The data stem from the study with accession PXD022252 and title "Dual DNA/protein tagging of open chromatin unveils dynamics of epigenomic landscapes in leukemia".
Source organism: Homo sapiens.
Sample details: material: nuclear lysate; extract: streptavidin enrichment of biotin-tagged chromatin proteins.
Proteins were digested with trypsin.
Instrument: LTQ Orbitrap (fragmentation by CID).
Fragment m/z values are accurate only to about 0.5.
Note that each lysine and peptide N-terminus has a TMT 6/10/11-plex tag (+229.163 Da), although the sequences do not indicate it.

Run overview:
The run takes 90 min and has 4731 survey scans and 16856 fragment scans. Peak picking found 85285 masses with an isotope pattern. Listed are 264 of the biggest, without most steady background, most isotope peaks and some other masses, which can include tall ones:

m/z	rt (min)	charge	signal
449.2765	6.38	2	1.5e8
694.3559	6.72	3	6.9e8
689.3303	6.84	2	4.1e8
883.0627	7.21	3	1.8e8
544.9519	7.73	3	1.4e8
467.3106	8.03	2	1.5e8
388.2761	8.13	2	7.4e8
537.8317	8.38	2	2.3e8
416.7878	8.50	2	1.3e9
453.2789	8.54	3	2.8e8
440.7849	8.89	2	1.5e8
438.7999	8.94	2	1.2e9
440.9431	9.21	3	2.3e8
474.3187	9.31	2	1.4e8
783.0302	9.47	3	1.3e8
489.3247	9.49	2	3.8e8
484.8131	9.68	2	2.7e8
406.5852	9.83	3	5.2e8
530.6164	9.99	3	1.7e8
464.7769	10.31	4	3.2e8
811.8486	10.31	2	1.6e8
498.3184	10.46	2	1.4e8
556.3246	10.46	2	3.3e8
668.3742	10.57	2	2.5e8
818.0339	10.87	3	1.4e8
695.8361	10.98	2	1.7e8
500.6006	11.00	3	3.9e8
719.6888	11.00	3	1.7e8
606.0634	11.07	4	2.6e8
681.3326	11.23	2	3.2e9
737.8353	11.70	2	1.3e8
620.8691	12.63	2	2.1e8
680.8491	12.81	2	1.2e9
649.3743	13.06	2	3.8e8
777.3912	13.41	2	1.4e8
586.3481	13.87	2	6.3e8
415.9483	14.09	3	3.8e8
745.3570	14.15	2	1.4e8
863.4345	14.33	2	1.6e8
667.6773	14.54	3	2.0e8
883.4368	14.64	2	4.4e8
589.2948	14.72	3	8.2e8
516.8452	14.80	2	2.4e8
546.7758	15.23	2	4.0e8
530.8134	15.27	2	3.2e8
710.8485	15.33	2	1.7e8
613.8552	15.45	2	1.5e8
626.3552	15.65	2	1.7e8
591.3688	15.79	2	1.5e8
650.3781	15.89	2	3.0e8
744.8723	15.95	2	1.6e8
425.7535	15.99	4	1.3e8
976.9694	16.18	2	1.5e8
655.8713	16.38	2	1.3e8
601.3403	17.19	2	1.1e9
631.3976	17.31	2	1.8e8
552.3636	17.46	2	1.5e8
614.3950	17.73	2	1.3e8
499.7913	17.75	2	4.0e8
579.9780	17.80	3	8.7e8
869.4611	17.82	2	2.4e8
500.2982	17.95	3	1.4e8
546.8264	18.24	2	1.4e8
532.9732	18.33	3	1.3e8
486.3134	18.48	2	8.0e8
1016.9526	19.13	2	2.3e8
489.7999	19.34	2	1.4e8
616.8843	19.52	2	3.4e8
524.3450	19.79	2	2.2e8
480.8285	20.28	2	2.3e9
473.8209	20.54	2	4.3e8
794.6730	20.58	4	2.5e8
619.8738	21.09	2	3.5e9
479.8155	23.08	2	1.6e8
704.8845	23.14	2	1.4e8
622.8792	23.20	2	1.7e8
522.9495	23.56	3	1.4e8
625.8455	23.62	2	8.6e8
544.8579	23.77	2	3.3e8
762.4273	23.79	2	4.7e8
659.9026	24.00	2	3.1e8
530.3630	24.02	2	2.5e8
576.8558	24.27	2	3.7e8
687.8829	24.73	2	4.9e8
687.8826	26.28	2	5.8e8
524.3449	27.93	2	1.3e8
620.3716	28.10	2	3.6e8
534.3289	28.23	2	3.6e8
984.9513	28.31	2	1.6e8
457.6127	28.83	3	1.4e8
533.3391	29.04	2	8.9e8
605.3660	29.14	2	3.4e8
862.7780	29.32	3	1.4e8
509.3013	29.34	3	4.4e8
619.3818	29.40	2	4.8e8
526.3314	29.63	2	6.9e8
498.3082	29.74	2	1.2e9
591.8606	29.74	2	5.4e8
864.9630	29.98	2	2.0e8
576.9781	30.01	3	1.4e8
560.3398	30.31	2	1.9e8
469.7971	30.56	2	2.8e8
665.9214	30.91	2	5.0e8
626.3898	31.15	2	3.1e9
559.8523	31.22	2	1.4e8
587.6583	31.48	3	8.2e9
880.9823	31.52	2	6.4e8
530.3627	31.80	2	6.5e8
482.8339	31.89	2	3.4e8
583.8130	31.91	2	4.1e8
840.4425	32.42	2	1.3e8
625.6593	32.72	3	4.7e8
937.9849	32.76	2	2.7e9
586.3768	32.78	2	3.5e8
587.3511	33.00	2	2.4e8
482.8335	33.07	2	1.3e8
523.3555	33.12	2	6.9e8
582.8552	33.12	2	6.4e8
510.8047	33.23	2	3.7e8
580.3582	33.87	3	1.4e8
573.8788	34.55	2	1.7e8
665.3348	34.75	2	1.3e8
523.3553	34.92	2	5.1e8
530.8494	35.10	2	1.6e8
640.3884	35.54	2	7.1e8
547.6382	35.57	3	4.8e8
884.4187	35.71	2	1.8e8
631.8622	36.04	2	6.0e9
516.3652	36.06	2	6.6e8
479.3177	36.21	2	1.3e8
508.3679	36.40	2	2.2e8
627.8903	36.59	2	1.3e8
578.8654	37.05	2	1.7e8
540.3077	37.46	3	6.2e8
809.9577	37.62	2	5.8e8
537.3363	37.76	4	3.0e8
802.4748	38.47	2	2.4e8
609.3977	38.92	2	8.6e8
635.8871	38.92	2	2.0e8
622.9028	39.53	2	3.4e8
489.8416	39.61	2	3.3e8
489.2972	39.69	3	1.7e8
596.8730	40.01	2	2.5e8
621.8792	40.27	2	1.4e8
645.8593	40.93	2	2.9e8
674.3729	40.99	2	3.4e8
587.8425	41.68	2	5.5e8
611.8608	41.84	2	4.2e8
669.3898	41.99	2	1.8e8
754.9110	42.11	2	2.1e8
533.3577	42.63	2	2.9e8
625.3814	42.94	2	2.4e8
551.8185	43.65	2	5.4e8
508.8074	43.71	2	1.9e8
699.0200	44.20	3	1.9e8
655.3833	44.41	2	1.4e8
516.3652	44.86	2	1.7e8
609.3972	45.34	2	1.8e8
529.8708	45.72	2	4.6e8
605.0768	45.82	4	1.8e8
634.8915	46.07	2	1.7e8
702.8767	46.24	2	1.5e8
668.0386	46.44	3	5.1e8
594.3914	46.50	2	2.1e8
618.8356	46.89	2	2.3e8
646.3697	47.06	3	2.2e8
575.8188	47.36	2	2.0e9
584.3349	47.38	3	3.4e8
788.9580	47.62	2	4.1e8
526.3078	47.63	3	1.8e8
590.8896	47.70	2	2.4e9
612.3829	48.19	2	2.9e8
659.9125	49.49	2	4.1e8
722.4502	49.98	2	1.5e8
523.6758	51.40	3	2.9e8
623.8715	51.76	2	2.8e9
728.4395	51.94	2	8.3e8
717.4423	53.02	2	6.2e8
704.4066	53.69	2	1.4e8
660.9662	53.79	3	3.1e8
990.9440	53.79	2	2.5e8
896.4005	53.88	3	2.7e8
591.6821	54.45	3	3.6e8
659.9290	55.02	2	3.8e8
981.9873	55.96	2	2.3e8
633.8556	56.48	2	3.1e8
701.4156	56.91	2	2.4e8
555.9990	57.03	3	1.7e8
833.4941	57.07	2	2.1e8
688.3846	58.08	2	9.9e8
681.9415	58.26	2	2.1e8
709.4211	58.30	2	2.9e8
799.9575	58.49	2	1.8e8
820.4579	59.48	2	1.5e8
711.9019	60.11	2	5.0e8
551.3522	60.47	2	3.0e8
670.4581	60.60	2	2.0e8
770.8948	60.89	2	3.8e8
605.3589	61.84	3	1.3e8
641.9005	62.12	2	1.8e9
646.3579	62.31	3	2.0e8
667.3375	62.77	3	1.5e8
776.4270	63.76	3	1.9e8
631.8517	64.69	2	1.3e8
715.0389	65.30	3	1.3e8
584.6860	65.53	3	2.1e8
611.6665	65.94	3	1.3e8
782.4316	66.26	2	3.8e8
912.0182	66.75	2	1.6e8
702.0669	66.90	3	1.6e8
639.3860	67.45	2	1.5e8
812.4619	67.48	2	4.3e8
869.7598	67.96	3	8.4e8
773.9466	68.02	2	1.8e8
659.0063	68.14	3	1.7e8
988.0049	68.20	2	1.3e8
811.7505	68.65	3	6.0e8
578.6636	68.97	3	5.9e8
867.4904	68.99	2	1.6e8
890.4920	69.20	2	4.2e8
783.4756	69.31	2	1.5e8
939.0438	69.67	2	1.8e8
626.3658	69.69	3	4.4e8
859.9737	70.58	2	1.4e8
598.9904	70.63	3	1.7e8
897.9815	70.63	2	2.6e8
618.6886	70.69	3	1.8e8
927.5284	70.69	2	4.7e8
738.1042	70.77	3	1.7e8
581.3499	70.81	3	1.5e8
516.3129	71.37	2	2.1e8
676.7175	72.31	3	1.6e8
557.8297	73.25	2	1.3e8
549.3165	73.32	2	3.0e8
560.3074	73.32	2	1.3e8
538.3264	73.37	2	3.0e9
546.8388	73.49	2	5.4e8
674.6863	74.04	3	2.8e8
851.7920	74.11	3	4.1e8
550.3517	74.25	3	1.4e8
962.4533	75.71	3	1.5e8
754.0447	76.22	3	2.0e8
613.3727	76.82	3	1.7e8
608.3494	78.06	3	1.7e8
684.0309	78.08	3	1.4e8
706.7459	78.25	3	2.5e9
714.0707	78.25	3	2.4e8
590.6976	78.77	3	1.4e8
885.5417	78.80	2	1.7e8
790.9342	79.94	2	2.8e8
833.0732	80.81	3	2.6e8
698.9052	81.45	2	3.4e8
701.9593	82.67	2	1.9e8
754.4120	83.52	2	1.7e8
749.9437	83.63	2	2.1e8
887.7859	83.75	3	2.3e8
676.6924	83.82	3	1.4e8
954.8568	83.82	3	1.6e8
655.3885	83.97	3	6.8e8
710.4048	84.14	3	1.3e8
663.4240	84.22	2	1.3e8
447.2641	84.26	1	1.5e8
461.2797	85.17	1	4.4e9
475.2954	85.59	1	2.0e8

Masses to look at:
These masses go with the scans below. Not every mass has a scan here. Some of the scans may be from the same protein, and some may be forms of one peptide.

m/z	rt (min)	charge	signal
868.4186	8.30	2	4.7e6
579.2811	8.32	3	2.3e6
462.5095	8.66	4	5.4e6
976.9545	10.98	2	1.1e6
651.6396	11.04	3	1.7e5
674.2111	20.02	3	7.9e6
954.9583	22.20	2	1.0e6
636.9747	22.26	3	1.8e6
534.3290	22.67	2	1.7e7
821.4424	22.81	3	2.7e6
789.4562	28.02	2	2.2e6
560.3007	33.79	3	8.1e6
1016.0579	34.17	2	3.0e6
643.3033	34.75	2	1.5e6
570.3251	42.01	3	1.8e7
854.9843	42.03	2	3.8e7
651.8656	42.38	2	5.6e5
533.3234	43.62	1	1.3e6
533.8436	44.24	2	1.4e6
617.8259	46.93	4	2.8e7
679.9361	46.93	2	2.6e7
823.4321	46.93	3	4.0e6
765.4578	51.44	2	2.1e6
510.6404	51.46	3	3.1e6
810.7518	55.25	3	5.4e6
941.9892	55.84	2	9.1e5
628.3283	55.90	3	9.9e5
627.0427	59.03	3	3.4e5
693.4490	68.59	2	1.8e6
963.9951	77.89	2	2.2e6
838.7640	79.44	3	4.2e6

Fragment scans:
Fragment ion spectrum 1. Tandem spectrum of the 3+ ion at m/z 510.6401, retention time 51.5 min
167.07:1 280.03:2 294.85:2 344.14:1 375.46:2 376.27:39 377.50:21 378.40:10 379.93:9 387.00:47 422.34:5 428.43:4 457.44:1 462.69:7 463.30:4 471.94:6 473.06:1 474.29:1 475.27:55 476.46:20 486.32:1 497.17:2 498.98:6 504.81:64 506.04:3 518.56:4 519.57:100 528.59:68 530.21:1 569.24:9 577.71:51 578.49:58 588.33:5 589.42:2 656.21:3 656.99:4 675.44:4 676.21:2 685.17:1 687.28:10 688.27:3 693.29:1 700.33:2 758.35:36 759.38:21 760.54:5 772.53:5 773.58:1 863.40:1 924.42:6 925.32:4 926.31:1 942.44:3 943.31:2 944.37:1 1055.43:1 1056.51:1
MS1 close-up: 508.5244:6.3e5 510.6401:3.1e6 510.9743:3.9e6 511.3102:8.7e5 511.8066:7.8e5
Peak annotations: 376.27 is y1, 475.27 is y2, 588.33 is y3, 294.85 is y3^2, 675.44 is y4, 772.53 is y5, 387.00 is y5^2, 422.34 is y6^2, 687.28 is b4, 758.35 is b5, 379.93 is b5^2, 428.43 is b6^2, 942.44 is b7, 471.94 is b7^2, 528.59 is b8^2, 577.71 is b9^2, 924.42 is b7-H2O, 462.69 is b7-H2O^2, 519.57 is b8-H2O^2, 569.24 is b9-H2O^2 or b9-NH3^2, 504.81 is prec-H2O^3, 476.46 is y2 13C, 589.42 is y3 13C, 688.27 is b4 13C, 759.38 is b5 13C, 773.58 is y5 13C, 925.32 is b7-H2O 13C, 943.31 is b7 13C
First choice: AWAEAPSLVK
How sure: confident
Source protein: Retinoic acid-induced protein 1 (RAI1, Q7Z5J4)

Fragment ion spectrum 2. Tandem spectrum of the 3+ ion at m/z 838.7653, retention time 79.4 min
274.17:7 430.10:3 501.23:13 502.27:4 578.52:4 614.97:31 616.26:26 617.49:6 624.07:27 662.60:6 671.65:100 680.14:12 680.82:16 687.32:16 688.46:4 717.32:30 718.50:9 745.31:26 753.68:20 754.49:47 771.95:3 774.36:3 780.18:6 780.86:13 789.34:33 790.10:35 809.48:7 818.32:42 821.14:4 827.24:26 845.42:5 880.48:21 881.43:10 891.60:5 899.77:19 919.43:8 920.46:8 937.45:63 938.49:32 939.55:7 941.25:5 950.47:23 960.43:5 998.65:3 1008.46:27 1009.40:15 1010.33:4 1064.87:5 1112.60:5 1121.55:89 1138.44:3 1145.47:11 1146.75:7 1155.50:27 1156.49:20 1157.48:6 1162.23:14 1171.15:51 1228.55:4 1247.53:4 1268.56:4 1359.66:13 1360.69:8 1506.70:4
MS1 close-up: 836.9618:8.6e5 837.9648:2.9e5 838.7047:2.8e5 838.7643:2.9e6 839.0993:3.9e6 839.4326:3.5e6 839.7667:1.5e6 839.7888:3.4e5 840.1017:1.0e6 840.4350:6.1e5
Peak annotations: 274.17 is y2, 616.26 is y5, 717.32 is y6, 880.48 is y7, 937.45 is y8, 1008.46 is y9, 1155.50 is y10, 578.52 is y10^2, 1268.56 is y11, 430.10 is b2, 687.32 is b4, 774.36 is b5, 845.42 is b6, 960.43 is b7, 1145.47 is b9, 624.07 is b10^2, 1359.66 is b11, 680.82 is b11^2, 1506.70 is b12, 753.68 is b12^2, 789.34 is b13^2, 818.32 is b14^2, 899.77 is b15^2, 950.47 is b16^2, 1121.55 is b19^2, 919.43 is y8-H2O, 920.46 is y8-NH3, 1228.55 is b10-H2O, 614.97 is b10-H2O^2, 501.23 is y4 or b3, 745.31 is b12-H2O^2 or b12-NH3^2, 780.86 is b13-H2O^2 or b13-NH3^2, 688.46 is b4 13C, 718.50 is y6 13C, 881.43 is y7 13C, 938.49 is y8 13C, 1009.40 is y9 13C, 1156.49 is y10 13C, 1360.69 is b11 13C
First choice: SLAWSADGQTLFAGYTDNLVR
How sure: confident
Source protein: Small ribosomal subunit protein RACK1 (RACK1, P63244)

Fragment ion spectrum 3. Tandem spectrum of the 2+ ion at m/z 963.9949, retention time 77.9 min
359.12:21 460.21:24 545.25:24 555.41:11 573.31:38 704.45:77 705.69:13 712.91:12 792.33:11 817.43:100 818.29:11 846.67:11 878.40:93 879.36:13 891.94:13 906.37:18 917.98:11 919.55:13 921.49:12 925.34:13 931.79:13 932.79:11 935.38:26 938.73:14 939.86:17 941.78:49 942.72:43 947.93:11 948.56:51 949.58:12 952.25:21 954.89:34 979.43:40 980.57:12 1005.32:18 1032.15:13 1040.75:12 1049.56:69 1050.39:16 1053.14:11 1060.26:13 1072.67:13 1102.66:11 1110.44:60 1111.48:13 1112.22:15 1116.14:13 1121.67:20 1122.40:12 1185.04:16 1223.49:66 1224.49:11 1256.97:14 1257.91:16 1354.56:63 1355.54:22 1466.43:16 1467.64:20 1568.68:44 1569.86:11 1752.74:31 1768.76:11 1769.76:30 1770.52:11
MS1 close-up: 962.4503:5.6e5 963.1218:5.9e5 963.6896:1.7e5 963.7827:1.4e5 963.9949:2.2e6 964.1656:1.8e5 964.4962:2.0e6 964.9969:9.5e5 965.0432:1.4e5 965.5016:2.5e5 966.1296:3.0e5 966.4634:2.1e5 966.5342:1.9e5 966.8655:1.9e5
Peak annotations: 878.40 is y8, 979.43 is y9, 1110.44 is y10, 1223.49 is y11, 1354.56 is y12, 1467.64 is y13, 1568.68 is y14, 359.12 is b1, 460.21 is b2, 573.31 is b3, 704.45 is b4, 817.43 is b5, 948.56 is b6, 1049.56 is b7, 1752.74 is b14, 545.25 is a3, 954.89 is prec-H2O^2, 818.29 is b5 13C, 879.36 is y8 13C, 949.58 is b6 13C, 980.57 is y9 13C, 1050.39 is b7 13C, 1111.48 is y10 13C, 1224.49 is y11 13C, 1355.54 is y12 13C, 1569.86 is y14 13C
First choice: ETIMLMTPGSFLSDR
How sure: confident
Source protein: Sorting nexin-19 (SNX19, Q92543)

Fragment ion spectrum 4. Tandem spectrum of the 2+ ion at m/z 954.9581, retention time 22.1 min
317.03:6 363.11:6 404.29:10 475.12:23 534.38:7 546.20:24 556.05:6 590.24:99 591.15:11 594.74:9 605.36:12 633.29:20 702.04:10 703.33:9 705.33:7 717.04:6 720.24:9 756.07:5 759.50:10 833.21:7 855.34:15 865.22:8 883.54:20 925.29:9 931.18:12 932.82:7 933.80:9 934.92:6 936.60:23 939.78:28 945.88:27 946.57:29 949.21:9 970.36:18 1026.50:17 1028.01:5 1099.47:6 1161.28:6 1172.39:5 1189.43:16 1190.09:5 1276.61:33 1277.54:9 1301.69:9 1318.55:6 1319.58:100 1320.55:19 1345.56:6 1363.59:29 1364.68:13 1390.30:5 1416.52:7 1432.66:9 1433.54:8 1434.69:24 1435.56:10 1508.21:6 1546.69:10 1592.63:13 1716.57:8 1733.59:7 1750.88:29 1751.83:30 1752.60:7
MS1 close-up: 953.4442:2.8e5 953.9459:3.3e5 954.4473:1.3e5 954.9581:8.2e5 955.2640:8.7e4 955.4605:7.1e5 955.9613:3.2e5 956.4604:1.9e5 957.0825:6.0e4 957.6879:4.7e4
Peak annotations: 363.11 is y3, 590.24 is y5, 705.33 is y6, 1026.50 is y9, 1189.43 is y10, 1276.61 is y11, 1363.59 is y12, 1434.69 is y13, 1592.63 is y15, 317.03 is b1, 404.29 is b2, 475.12 is b3, 546.20 is b4, 633.29 is b5, 720.24 is b6, 883.54 is b7, 970.36 is b8, 1319.58 is b11, 1432.66 is b12, 1546.69 is b13, 1172.39 is y10-NH3, 1345.56 is y12-H2O, 1416.52 is y13-H2O, 865.22 is b7-H2O, 1099.47 is b9-H2O, 1301.69 is b11-H2O, 1716.57 is b15-H2O, 605.36 is a5, 855.34 is a7, 945.88 is prec-H2O^2, 591.15 is y5 13C, 1277.54 is y11 13C, 1320.55 is b11 13C, 1364.68 is y12 13C, 1433.54 is b12 13C, 1435.56 is y13 13C
First choice: SSAASSYSFSDLNSTR
How sure: confident
Source protein: Emerin (EMD, P50402)

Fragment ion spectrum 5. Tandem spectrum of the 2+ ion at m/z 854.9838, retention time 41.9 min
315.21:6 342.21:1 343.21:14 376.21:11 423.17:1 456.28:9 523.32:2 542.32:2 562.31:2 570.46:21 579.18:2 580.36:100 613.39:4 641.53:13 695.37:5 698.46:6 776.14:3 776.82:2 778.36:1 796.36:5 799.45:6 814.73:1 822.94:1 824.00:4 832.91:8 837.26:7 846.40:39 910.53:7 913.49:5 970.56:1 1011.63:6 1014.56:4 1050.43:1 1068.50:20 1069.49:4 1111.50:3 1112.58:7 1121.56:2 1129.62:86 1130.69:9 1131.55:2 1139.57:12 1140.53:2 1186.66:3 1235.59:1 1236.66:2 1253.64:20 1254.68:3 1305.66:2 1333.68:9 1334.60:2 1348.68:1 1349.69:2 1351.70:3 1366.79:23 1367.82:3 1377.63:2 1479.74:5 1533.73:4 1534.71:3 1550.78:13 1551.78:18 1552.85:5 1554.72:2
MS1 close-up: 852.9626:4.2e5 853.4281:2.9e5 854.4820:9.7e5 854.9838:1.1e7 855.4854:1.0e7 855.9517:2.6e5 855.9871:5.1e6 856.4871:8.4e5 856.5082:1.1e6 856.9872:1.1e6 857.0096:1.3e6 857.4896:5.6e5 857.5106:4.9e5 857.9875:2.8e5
Peak annotations: 376.21 is y1, 523.32 is y2, 580.36 is y3, 695.37 is y4, 796.36 is y5, 910.53 is y6, 1011.63 is y7, 1068.50 is y8, 1139.57 is y9, 1253.64 is y10, 1366.79 is y11, 343.21 is b1, 456.28 is b2, 641.53 is b4, 698.46 is b5, 799.45 is b6, 913.49 is b7, 1014.56 is b8, 1129.62 is b9, 1186.66 is b10, 1333.68 is b11, 562.31 is y3-H2O, 1121.56 is y9-H2O, 1235.59 is y10-H2O, 1236.66 is y10-NH3, 1348.68 is y11-H2O, 1349.69 is y11-NH3, 1111.50 is b9-H2O, 1112.58 is b9-NH3, 315.21 is a1, 542.32 is a3, 613.39 is a4, 570.46 is b3 or y9^2, 846.40 is prec-H2O^2, 1069.49 is y8 13C, 1130.69 is b9 13C, 1140.53 is y9 13C, 1254.68 is y10 13C, 1334.60 is b11 13C, 1367.82 is y11 13C
First choice: ILNAGTNTDGFK
How sure: confident
Source protein: Fatty acid synthase (FASN, P49327)

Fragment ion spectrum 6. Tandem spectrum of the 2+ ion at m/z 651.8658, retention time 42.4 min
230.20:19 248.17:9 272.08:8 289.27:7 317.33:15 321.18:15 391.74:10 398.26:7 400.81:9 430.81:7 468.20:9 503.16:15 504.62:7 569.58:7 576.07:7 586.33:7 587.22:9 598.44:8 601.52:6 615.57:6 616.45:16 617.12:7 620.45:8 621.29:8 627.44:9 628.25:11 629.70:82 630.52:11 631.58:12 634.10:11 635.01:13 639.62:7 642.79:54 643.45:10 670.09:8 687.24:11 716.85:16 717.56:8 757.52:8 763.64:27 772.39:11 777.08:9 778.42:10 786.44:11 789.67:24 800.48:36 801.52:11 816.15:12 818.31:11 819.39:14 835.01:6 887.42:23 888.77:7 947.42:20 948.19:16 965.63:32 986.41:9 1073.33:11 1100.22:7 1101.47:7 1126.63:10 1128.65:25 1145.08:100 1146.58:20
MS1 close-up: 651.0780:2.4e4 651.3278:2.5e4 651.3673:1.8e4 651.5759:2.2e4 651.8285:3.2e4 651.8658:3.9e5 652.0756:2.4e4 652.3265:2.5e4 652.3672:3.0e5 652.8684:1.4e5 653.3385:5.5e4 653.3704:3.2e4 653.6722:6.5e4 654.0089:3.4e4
Peak annotations: 586.33 is y4, 687.24 is y5, 800.48 is y6, 400.81 is y6^2, 887.42 is y7, 986.41 is y8, 317.33 is b1, 503.16 is b3, 616.45 is b4, 717.56 is b5, 965.63 is b7, 1128.65 is b8, 321.18 is y2-NH3, 468.20 is y3-NH3, 398.26 is b2-H2O, 598.44 is b4-H2O, 289.27 is a1, 642.79 is prec-H2O^2, 801.52 is y6 13C
First choice: SVSLTTFYR
How sure: confident
Source protein: Protein Jumonji (JARID2, Q92833)

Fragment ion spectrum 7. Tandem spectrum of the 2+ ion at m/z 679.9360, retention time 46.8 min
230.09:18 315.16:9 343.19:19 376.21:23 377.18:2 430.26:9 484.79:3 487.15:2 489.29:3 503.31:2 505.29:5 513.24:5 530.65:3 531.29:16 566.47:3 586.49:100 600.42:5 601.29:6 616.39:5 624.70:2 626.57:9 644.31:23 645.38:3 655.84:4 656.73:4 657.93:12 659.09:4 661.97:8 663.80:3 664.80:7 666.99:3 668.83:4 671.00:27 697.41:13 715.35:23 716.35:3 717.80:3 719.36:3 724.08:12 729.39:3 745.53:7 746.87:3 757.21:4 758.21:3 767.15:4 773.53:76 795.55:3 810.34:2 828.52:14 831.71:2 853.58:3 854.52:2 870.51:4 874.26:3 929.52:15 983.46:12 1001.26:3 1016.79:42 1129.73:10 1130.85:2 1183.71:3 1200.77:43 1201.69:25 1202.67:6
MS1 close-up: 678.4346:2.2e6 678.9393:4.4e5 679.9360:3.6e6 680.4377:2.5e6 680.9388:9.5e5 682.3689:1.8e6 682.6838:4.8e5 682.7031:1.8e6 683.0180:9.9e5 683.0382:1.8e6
Peak annotations: 376.21 is y1, 489.29 is y2, 586.49 is y3, 715.35 is y4, 828.52 is y5, 929.52 is y6, 1016.79 is y7, 343.19 is b1, 430.26 is b2, 531.29 is b3, 644.31 is b4, 773.53 is b5, 870.51 is b6, 983.46 is b7, 697.41 is y4-H2O, 513.24 is b3-H2O, 315.16 is a1, 503.31 is a3, 616.39 is a4, 671.00 is prec-H2O^2, 377.18 is y1 13C, 645.38 is b4 13C, 716.35 is y4 13C
First choice: LSTIEPLK
How sure: tentative
Could also be: ISTLEPLK - tentative
Source protein: Acidic leucine-rich nuclear phosphoprotein 32 family member B (ANP32B, Q92688) (or a close relative)

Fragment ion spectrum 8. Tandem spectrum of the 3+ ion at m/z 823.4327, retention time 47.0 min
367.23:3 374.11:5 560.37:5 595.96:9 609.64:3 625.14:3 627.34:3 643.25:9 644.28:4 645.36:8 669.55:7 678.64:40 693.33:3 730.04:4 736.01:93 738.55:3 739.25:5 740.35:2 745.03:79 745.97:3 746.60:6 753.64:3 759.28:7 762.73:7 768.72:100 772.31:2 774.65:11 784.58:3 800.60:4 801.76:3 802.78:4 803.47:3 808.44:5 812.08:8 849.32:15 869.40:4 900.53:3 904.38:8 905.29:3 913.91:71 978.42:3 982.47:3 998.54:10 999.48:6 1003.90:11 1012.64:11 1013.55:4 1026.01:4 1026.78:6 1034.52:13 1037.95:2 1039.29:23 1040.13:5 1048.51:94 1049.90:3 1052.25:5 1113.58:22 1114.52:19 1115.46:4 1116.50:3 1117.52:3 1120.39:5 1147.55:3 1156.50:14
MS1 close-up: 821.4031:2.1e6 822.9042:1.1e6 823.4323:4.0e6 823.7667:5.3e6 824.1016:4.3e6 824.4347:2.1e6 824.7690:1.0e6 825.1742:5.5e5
Peak annotations: 374.11 is y3, 643.25 is y6, 772.31 is y7, 678.64 is y10^2, 800.60 is y12^2, 367.23 is b1, 627.34 is b3, 869.40 is b5, 1113.58 is b7, 784.58 is b9^2, 849.32 is b10^2, 913.91 is b11^2, 1012.64 is b13^2, 1048.51 is b14^2, 745.03 is b15^3, 768.72 is b16^3, 1039.29 is b14-H2O^2, 736.01 is y11^2 or b8^2, 998.54 is b6 or y9, 1003.90 is b13-H2O^2 or b13-NH3^2, 644.28 is y6 13C, 1114.52 is b7 13C
First choice: HFLLEEDKPEEPTAHAF
How sure: confident
Source protein: Fatty acid synthase (FASN, P49327)

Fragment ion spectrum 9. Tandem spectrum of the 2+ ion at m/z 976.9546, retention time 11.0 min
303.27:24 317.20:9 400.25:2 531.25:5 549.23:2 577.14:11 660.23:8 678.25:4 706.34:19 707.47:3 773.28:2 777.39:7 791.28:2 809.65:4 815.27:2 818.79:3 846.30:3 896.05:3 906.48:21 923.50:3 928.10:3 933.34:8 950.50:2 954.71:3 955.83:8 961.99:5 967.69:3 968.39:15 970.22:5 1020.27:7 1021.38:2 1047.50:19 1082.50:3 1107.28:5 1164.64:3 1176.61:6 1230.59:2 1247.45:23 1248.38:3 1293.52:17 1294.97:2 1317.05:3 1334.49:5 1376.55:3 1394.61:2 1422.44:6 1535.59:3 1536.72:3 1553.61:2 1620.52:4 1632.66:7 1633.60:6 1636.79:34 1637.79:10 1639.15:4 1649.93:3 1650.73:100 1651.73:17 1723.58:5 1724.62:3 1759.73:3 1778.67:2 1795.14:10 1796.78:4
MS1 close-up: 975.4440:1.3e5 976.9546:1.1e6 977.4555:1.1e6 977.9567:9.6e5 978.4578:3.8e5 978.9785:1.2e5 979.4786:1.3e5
Peak annotations: 303.27 is y2, 531.25 is y4, 660.23 is y5, 846.30 is y7, 933.34 is y8, 1047.50 is y9, 1176.61 is y10, 1247.45 is y11, 1376.55 is y12, 1636.79 is y14, 317.20 is b1, 577.14 is b3, 706.34 is b4, 777.39 is b5, 906.48 is b6, 1020.27 is b7, 1164.64 is b9, 1293.52 is b10, 1422.44 is b11, 1535.59 is b12, 1650.73 is b13, 1778.67 is b14, 400.25 is y3-H2O, 1230.59 is y11-NH3, 1632.66 is b13-H2O, 549.23 is a3, 678.25 is a4, 1394.61 is a11, 707.47 is b4 13C, 1021.38 is b7 13C, 1248.38 is y11 13C, 1536.72 is b12 13C, 1637.79 is y14 13C, 1651.73 is b13 13C
First choice: SPYEAENSGEELDQR
How sure: confident
Source protein: Myoneurin (MYNN, Q9NPC7)

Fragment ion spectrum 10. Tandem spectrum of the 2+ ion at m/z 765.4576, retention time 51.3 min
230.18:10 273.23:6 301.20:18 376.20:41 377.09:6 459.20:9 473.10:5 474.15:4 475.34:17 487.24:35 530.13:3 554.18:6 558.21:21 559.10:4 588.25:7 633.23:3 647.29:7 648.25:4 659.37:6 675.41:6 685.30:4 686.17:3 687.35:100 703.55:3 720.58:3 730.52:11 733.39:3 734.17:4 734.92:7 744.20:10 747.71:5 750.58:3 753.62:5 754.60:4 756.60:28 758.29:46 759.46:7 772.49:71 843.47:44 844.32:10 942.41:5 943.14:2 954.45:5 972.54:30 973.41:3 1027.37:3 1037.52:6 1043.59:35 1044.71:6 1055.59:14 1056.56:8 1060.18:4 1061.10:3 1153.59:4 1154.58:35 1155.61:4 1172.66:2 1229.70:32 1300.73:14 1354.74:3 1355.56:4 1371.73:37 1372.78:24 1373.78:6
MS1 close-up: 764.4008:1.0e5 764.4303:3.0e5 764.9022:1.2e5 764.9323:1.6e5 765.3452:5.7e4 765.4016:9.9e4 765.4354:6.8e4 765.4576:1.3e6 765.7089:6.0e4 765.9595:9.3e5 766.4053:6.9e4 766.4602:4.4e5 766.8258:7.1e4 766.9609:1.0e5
The same neutral mass as scan 1, in a different charge state and at about the same time. The peaks in common include that scan's b4, b5, b7, y1, y2, y3, y4 and y5.
Peak annotations: 376.20 is y1, 475.34 is y2, 588.25 is y3, 675.41 is y4, 772.49 is y5, 843.47 is y6, 972.54 is y7, 1043.59 is y8, 1229.70 is y9, 301.20 is b1, 487.24 is b2, 558.21 is b3, 687.35 is b4, 758.29 is b5, 942.41 is b7, 1055.59 is b8, 1154.58 is b9, 954.45 is y7-H2O, 1037.52 is b8-H2O, 273.23 is a1, 459.20 is a2, 659.37 is a4, 756.60 is prec-H2O^2, 377.09 is y1 13C, 559.10 is b3 13C, 759.46 is b5 13C, 844.32 is y6 13C, 973.41 is y7 13C, 1044.71 is y8 13C, 1056.56 is b8 13C, 1155.61 is b9 13C
First choice: AWAEAPSLVK
How sure: confident
Source protein: Retinoic acid-induced protein 1 (RAI1, Q7Z5J4)

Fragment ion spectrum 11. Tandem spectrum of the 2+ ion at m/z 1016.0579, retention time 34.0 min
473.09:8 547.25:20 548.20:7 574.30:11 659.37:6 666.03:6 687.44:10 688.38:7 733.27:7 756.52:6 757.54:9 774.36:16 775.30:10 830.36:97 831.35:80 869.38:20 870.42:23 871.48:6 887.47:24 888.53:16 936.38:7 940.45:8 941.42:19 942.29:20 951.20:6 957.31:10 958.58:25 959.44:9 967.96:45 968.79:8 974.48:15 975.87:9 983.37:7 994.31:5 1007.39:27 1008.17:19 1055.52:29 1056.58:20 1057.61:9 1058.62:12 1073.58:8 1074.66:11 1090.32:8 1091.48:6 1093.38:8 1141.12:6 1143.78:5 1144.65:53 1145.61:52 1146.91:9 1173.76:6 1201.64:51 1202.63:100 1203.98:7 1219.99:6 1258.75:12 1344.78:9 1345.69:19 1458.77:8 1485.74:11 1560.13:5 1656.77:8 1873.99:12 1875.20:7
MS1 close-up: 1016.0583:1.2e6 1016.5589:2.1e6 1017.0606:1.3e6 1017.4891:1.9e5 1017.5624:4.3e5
Peak annotations: 547.25 is y3, 733.27 is y5, 830.36 is y6, 958.58 is y7, 1144.65 is y9, 1344.78 is y11, 473.09 is b2, 574.30 is b3, 687.44 is b4, 774.36 is b5, 887.47 is b6, 974.48 is b7, 1073.58 is b8, 1201.64 is b9, 940.45 is y7-H2O, 941.42 is y7-NH3, 756.52 is b5-H2O, 869.38 is b6-H2O, 870.42 is b6-NH3, 1055.52 is b8-H2O, 548.20 is y3 13C, 775.30 is b5 13C, 871.48 is b6-NH3 13C, 888.53 is b6 13C, 959.44 is y7 13C
First choice: NETLSISVQPGEGNK
How sure: confident
Source protein: Structural maintenance of chromosomes protein 6 (SMC6, Q96SB8)

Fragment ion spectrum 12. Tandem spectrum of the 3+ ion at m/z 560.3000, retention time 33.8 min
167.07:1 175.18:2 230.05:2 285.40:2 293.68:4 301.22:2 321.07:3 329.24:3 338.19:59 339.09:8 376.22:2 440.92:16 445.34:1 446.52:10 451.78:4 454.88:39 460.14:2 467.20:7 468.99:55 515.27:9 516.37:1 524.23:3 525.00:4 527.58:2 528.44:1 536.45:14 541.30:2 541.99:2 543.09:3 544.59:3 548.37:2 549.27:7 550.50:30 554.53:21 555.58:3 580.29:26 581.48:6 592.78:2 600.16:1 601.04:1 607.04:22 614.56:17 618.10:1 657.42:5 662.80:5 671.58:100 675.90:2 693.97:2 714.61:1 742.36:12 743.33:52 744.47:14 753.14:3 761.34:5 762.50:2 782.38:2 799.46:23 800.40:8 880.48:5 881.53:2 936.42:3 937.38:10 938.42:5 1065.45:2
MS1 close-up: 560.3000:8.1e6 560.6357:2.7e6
Peak annotations: 338.19 is y2, 467.20 is y3, 580.29 is y4, 743.33 is y5, 880.48 is y6, 440.92 is y6^2, 937.38 is y7, 1065.45 is y8, 329.24 is b1, 515.27 is b2, 614.56 is b3, 742.36 is b4, 799.46 is b5, 936.42 is b6, 468.99 is b6^2, 550.50 is b7^2, 607.04 is b8^2, 671.58 is b9^2, 753.14 is b10^2, 321.07 is y2-NH3, 524.23 is y8-H2O^2, 554.53 is prec-H2O^3, 516.37 is b2 13C, 581.48 is y4 13C, 744.47 is y5 13C, 800.40 is b5 13C, 881.53 is y6 13C, 938.42 is y7 13C
First choice: VWVQGHYLEYR
How sure: confident
Source protein: Melanoma-associated antigen C2 (MAGEC2, Q9UBF1)

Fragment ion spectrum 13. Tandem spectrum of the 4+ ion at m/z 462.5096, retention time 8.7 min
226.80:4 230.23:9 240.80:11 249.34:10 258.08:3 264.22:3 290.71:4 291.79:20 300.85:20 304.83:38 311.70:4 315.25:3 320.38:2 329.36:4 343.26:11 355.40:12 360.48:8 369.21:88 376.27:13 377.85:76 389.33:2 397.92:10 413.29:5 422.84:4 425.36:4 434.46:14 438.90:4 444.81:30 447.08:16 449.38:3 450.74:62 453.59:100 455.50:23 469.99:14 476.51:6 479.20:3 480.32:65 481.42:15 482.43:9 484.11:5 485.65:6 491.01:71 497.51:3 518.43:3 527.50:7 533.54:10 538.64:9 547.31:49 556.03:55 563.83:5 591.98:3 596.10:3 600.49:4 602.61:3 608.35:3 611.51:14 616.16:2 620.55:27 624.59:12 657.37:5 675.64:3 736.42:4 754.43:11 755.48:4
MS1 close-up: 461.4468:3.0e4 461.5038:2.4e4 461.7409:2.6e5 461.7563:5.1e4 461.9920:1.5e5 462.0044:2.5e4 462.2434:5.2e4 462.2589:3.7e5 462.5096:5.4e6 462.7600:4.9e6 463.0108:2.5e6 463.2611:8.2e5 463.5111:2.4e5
Peak annotations: 376.27 is y1, 600.49 is y3, 300.85 is y3^2, 657.37 is y4, 754.43 is y5, 377.85 is y5^2, 434.46 is y6^2, 469.99 is y7^2, 527.50 is y8^2, 556.03 is y9^2, 620.55 is y10^2, 343.26 is b1, 480.32 is b2, 240.80 is b2^2, 608.35 is b3, 304.83 is b3^2, 369.21 is b4^2, 397.92 is b5^2, 455.50 is b6^2, 491.01 is b7^2, 547.31 is b8^2, 624.59 is b10^2, 611.51 is y10-H2O^2, 315.25 is a1, 481.42 is b2 13C, 755.48 is y5 13C
First choice: IHQEGDALPGHSK
How sure: confident
Source protein: Lysine-rich nucleolar protein 1 (KNOP1, Q1ED39)

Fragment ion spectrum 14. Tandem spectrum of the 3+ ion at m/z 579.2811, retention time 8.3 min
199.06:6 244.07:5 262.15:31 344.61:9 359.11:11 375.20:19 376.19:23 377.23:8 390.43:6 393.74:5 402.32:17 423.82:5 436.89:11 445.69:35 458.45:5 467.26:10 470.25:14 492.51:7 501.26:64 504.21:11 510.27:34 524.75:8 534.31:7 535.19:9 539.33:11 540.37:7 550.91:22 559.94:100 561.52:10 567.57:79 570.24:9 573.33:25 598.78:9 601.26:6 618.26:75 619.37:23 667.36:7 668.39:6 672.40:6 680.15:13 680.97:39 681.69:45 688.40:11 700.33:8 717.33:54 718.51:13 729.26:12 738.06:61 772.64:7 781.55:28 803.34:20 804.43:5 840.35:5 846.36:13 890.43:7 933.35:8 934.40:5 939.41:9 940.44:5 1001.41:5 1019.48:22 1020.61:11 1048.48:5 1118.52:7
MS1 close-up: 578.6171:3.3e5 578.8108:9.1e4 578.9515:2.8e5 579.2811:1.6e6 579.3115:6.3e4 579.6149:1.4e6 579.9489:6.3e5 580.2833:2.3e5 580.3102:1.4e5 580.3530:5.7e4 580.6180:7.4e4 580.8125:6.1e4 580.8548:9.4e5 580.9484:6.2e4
Peak annotations: 262.15 is y2, 375.20 is y3, 504.21 is y4, 618.26 is y5, 717.33 is y6, 359.11 is y6^2, 846.36 is y7, 423.82 is y7^2, 933.35 is y8, 467.26 is y8^2, 1048.48 is y9, 524.75 is y9^2, 688.40 is b4, 344.61 is b4^2, 803.34 is b5, 402.32 is b5^2, 890.43 is b6, 445.69 is b6^2, 1019.48 is b7, 510.27 is b7^2, 1118.52 is b8, 559.94 is b8^2, 681.69 is b10^2, 738.06 is b11^2, 781.55 is b12^2, 244.07 is y2-H2O, 601.26 is y5-NH3, 700.33 is y6-NH3, 436.89 is b6-H2O^2, 1001.41 is b7-H2O, 501.26 is b7-H2O^2, 550.91 is b8-H2O^2, 672.40 is b10-H2O^2, 573.33 is prec-H2O^3, 619.37 is y5 13C, 718.51 is y6 13C, 804.43 is b5 13C, 934.40 is y8 13C, 1020.61 is b7 13C
First choice: SQDQDSEVNELSR
How sure: confident
Source protein: Zinc finger CCCH domain-containing protein 18 (ZC3H18, Q86VM9)

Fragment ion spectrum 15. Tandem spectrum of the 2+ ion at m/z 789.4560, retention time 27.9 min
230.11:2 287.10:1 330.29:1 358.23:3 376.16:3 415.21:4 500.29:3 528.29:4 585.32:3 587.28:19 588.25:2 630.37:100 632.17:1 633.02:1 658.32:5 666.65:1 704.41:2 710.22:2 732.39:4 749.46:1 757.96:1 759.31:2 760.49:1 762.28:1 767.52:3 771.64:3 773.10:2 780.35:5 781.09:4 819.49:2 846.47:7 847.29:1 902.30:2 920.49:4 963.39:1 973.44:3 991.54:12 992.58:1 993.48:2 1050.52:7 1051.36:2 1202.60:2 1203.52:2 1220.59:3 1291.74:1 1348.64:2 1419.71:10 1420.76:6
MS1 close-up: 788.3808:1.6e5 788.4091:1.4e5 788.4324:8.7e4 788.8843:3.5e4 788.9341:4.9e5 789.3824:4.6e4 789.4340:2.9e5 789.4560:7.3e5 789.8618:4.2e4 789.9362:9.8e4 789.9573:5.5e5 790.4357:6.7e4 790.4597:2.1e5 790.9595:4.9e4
Peak annotations: 376.16 is y1, 587.28 is y3, 658.32 is y4, 759.31 is y5, 846.47 is y6, 993.48 is y7, 1050.52 is y8, 1220.59 is y10, 415.21 is b3, 528.29 is b4, 585.32 is b5, 732.39 is b6, 920.49 is b8, 991.54 is b9, 973.44 is b9-H2O, 500.29 is a4, 780.35 is prec-H2O^2, 588.25 is y3 13C, 760.49 is y5 13C, 847.29 is y6 13C, 992.58 is b9 13C, 1051.36 is y8 13C
First choice: GAGLGFSTAPNK
How sure: confident
Source protein: Lysine-rich nucleolar protein 1 (KNOP1, Q1ED39)

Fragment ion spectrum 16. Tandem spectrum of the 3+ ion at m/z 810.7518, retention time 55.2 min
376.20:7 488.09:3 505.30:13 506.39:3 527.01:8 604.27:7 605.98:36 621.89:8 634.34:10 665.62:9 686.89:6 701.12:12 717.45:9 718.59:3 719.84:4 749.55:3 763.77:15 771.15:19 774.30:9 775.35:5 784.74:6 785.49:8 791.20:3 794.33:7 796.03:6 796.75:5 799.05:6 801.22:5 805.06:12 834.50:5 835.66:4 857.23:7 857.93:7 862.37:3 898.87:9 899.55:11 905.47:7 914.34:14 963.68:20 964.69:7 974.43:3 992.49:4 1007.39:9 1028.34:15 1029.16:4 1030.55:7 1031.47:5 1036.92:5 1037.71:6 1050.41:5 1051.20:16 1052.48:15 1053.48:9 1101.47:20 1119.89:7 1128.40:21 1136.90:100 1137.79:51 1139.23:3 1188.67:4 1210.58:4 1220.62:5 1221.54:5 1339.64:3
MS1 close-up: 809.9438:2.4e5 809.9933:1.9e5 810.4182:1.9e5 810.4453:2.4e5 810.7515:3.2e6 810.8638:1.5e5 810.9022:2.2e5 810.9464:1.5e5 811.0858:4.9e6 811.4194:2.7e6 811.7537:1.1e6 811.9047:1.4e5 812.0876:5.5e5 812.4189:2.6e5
Peak annotations: nothing assigned
First choice: none found

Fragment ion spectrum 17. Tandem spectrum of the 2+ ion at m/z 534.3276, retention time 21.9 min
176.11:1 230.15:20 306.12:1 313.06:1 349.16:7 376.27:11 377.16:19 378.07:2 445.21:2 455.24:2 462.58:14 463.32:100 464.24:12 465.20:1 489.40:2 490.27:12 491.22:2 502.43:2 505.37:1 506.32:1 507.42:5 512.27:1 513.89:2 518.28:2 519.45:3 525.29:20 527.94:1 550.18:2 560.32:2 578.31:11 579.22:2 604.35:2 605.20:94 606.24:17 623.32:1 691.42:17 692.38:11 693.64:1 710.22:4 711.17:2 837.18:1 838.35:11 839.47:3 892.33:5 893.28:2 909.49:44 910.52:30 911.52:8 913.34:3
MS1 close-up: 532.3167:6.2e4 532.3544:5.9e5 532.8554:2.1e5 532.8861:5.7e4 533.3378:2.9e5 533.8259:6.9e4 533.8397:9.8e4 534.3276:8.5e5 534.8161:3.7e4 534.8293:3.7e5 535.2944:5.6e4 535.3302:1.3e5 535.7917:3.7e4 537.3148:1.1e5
Peak annotations: nothing assigned
First choice: not identified

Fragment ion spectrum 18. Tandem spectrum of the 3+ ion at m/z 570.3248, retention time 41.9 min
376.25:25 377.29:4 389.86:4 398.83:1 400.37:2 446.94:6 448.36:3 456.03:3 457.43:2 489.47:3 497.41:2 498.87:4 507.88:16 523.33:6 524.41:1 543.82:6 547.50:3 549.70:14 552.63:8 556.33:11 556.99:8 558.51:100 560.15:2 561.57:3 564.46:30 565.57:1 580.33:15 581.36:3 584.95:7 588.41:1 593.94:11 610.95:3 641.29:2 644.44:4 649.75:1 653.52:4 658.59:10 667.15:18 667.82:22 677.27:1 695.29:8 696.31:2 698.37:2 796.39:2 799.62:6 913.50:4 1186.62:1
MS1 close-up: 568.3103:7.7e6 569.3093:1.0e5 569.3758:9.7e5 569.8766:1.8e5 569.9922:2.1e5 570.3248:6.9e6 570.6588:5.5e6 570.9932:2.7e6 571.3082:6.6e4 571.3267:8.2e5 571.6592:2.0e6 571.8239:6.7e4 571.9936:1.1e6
Same neutral mass as scan 5, at another charge and at about the same time. Recurring here: that scan's b5, b7, b10, y1, y2, y3, y4 and y5.
Peak annotations: 376.25 is y1, 523.33 is y2, 580.33 is y3, 695.29 is y4, 796.39 is y5, 698.37 is b5, 913.50 is b7, 457.43 is b7^2, 507.88 is b8^2, 1186.62 is b10, 593.94 is b10^2, 667.82 is b11^2, 448.36 is b7-H2O^2, 498.87 is b8-H2O^2, 556.33 is b9-H2O^2, 584.95 is b10-H2O^2, 658.59 is b11-H2O^2, 564.46 is prec-H2O^3, 377.29 is y1 13C, 524.41 is y2 13C, 581.36 is y3 13C, 696.31 is y4 13C
First choice: ILNAGTNTDGFK
How sure: confident
Source protein: Fatty acid synthase (FASN, P49327)

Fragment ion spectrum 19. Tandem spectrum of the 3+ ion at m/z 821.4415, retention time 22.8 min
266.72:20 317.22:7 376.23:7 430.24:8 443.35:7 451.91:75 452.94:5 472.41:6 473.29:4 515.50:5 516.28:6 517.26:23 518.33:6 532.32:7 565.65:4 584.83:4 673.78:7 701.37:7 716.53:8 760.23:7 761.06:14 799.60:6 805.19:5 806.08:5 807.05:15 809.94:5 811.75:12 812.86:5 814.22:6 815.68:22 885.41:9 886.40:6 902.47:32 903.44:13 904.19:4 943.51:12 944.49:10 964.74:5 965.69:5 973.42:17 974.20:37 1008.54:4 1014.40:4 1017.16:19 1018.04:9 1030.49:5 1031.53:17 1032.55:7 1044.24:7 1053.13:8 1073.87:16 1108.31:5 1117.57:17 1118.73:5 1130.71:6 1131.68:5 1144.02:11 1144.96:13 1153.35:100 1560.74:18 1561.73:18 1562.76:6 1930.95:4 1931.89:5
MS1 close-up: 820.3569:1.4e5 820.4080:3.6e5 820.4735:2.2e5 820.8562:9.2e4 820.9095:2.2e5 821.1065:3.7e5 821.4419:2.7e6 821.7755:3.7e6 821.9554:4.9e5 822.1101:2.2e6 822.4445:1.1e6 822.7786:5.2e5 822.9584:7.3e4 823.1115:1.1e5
Peak annotations: 376.23 is y1, 532.32 is y2, 266.72 is y2^2, 902.47 is y6, 451.91 is y6^2, 1031.53 is y7, 1130.71 is y8, 760.23 is y12^2, 973.42 is y16^2, 1017.16 is y17^2, 1073.87 is y18^2, 317.22 is b1, 430.24 is b2, 517.26 is b3, 701.37 is b5, 943.51 is b7, 1030.49 is b8, 1117.57 is b9, 716.53 is b12^2, 1560.74 is b13, 1930.95 is b17, 1044.24 is b18^2, 885.41 is y6-NH3, 815.68 is prec-H2O^3, 518.33 is b3 13C, 886.40 is y6-NH3 13C, 903.44 is y6 13C, 1032.55 is y7 13C, 1118.73 is b9 13C, 1131.68 is y8 13C, 1561.73 is b13 13C, 1931.89 is b17 13C
First choice: SLSPSLESSSQVEPGTDRK
How sure: confident
Source protein: Enoyl-CoA delta isomerase 2 (ECI2, O75521)

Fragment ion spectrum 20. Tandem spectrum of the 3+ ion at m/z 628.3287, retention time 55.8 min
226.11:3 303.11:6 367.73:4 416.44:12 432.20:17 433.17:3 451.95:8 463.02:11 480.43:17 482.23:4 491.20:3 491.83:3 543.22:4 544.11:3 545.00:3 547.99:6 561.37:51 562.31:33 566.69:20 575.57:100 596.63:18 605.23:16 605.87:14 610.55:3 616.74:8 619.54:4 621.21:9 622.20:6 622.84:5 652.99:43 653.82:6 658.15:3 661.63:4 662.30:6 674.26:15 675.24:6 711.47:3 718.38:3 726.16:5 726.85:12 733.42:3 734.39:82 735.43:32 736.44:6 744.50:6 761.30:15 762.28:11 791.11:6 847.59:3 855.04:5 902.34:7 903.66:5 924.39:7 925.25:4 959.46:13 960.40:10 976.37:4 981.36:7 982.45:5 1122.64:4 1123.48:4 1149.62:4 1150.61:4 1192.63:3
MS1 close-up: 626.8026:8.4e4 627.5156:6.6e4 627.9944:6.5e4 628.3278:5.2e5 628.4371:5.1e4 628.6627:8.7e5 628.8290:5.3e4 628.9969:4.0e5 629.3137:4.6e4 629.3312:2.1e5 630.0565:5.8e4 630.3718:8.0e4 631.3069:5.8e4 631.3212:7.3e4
Peak annotations: 303.11 is y2, 432.20 is y3, 561.37 is y4, 674.26 is y5, 761.30 is y6, 924.39 is y7, 463.02 is y7^2, 981.36 is y8, 1149.62 is y10, 575.57 is y10^2, 621.21 is b3, 734.39 is b4, 416.44 is b5^2, 451.95 is b6^2, 959.46 is b7, 480.43 is b7^2, 1122.64 is b8, 605.23 is b9^2, 726.85 is b11^2, 855.04 is b13^2, 543.22 is y4-H2O, 652.99 is b10-H2O^2, 566.69 is y10-NH3^2 or y10-H2O^2, 433.17 is y3 13C, 675.24 is y5 13C, 735.43 is b4 13C, 925.25 is y7 13C, 960.40 is b7 13C, 982.45 is y8 13C
First choice: N[Deamidated]YLLPAGYSLEEQR
How sure: fairly confident
Source protein: TP53-binding protein 1 (TP53BP1, Q12888)

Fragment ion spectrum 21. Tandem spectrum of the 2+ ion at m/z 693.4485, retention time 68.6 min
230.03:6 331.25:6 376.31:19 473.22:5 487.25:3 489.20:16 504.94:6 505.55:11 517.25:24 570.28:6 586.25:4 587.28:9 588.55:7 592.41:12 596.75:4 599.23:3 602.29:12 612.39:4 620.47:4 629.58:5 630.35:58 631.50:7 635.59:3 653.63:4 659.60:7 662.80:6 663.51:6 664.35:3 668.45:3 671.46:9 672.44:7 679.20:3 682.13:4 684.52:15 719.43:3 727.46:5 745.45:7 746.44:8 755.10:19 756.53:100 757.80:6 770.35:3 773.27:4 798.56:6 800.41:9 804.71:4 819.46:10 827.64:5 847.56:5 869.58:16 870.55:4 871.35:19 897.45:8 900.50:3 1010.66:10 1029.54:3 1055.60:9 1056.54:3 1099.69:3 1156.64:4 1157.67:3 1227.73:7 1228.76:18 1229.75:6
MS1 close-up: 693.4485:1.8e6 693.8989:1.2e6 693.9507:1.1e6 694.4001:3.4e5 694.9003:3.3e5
Peak annotations: 376.31 is y1, 588.55 is y3, 659.60 is y4, 756.53 is y5, 869.58 is y6, 1055.60 is y7, 331.25 is b1, 517.25 is b2, 630.35 is b3, 727.46 is b4, 798.56 is b5, 897.45 is b6, 1010.66 is b7, 612.39 is b3-H2O, 602.29 is a3, 489.20 is y2 or a2, 684.52 is prec-H2O^2, 631.50 is b3 13C, 870.55 is y6 13C, 1056.54 is y7 13C
First choice: TWLPAVIK
How sure: confident
Source protein: Ras GTPase-activating-like protein IQGAP3 (IQGAP3, Q86VI3)

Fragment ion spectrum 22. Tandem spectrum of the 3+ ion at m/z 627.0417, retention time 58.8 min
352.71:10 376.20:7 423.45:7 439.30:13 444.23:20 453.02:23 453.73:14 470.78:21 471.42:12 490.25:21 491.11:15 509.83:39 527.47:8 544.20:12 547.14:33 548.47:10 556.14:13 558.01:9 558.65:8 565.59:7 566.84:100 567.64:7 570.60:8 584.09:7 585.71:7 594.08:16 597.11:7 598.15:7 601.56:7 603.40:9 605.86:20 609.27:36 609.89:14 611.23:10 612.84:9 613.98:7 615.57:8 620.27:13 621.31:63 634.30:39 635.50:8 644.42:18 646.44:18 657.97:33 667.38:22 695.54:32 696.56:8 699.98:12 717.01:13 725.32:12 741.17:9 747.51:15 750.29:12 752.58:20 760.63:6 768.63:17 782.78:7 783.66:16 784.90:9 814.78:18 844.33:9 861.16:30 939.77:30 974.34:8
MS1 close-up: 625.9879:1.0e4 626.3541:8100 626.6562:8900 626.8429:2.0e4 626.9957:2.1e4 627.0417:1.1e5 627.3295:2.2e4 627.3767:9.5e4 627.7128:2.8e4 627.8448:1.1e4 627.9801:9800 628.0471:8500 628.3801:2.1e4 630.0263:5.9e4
Peak annotations: 376.20 is y1, 490.25 is y2, 547.14 is y3, 634.30 is y4, 747.51 is y5, 974.34 is y7, 556.14 is y8^2, 667.38 is b4, 509.83 is b7^2, 566.84 is b8^2, 695.54 is b11^2, 752.58 is b12^2, 657.97 is b10-H2O^2, 621.31 is prec-H2O^3
First choice: LPNLTHLNLSGNK
How sure: confident
Source protein: Acidic leucine-rich nuclear phosphoprotein 32 family member B (ANP32B, Q92688)

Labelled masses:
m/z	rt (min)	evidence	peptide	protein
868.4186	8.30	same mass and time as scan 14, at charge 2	SQDQDSEVNELSR	ZC3H18
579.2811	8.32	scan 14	SQDQDSEVNELSR	ZC3H18
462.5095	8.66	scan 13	IHQEGDALPGHSK	KNOP1
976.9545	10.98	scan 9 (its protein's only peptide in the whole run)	SPYEAENSGEELDQR	MYNN (rests on one peptide)
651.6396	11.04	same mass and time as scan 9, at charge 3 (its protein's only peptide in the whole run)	SPYEAENSGEELDQR	MYNN (rests on one peptide)
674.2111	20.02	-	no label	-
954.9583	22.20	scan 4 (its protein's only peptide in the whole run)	SSAASSYSFSDLNSTR	EMD (rests on one peptide)
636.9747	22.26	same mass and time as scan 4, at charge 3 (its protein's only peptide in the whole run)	SSAASSYSFSDLNSTR	EMD (rests on one peptide)
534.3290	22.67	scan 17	no label	-
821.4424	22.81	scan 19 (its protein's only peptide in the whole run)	SLSPSLESSSQVEPGTDRK	ECI2 (rests on one peptide)
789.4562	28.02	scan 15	GAGLGFSTAPNK	KNOP1
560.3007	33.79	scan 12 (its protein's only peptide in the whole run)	VWVQGHYLEYR	MAGEC2 (rests on one peptide)
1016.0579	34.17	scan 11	NETLSISVQPGEGNK	SMC6
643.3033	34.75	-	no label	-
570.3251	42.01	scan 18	ILNAGTNTDGFK	FASN
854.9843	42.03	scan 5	ILNAGTNTDGFK	FASN
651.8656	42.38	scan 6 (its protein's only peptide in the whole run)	SVSLTTFYR	JARID2 (rests on one peptide)
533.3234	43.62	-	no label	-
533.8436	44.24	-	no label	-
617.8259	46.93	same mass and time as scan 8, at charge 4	HFLLEEDKPEEPTAHAF	FASN
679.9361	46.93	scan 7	LSTIEPLK (I or L uncertain)	ANP32B (or a close relative)
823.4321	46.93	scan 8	HFLLEEDKPEEPTAHAF	FASN
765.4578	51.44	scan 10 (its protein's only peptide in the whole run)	AWAEAPSLVK	RAI1 (rests on one peptide)
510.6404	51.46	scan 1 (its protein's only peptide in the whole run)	AWAEAPSLVK	RAI1 (rests on one peptide)
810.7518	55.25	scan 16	no label	-
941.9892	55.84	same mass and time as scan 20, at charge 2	N[Deamidated]YLLPAGYSLEEQR	TP53BP1
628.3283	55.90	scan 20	N[Deamidated]YLLPAGYSLEEQR	TP53BP1
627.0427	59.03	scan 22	LPNLTHLNLSGNK	ANP32B
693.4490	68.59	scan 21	TWLPAVIK	IQGAP3
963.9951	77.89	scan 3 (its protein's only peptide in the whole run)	ETIMLMTPGSFLSDR	SNX19 (rests on one peptide)
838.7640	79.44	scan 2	SLAWSADGQTLFAGYTDNLVR	RACK1

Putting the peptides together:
- Scans 5, 8 and 18: 2 peptides of Fatty acid synthase (FASN, P49327). These scans cover residues 246-257 and 1516-1532 of its 2511 residues.
- Scans 7 and 22: 2 peptides of Acidic leucine-rich nuclear phosphoprotein 32 family member B (ANP32B, Q92688). These scans cover residues 87-99 and 103-110 of its 251 residues. 1 of the peptides could also come from a close relative.
- Scans 13 and 15: 2 peptides of Lysine-rich nucleolar protein 1 (KNOP1, Q1ED39). These scans cover residues 218-230 and 431-442 of its 458 residues.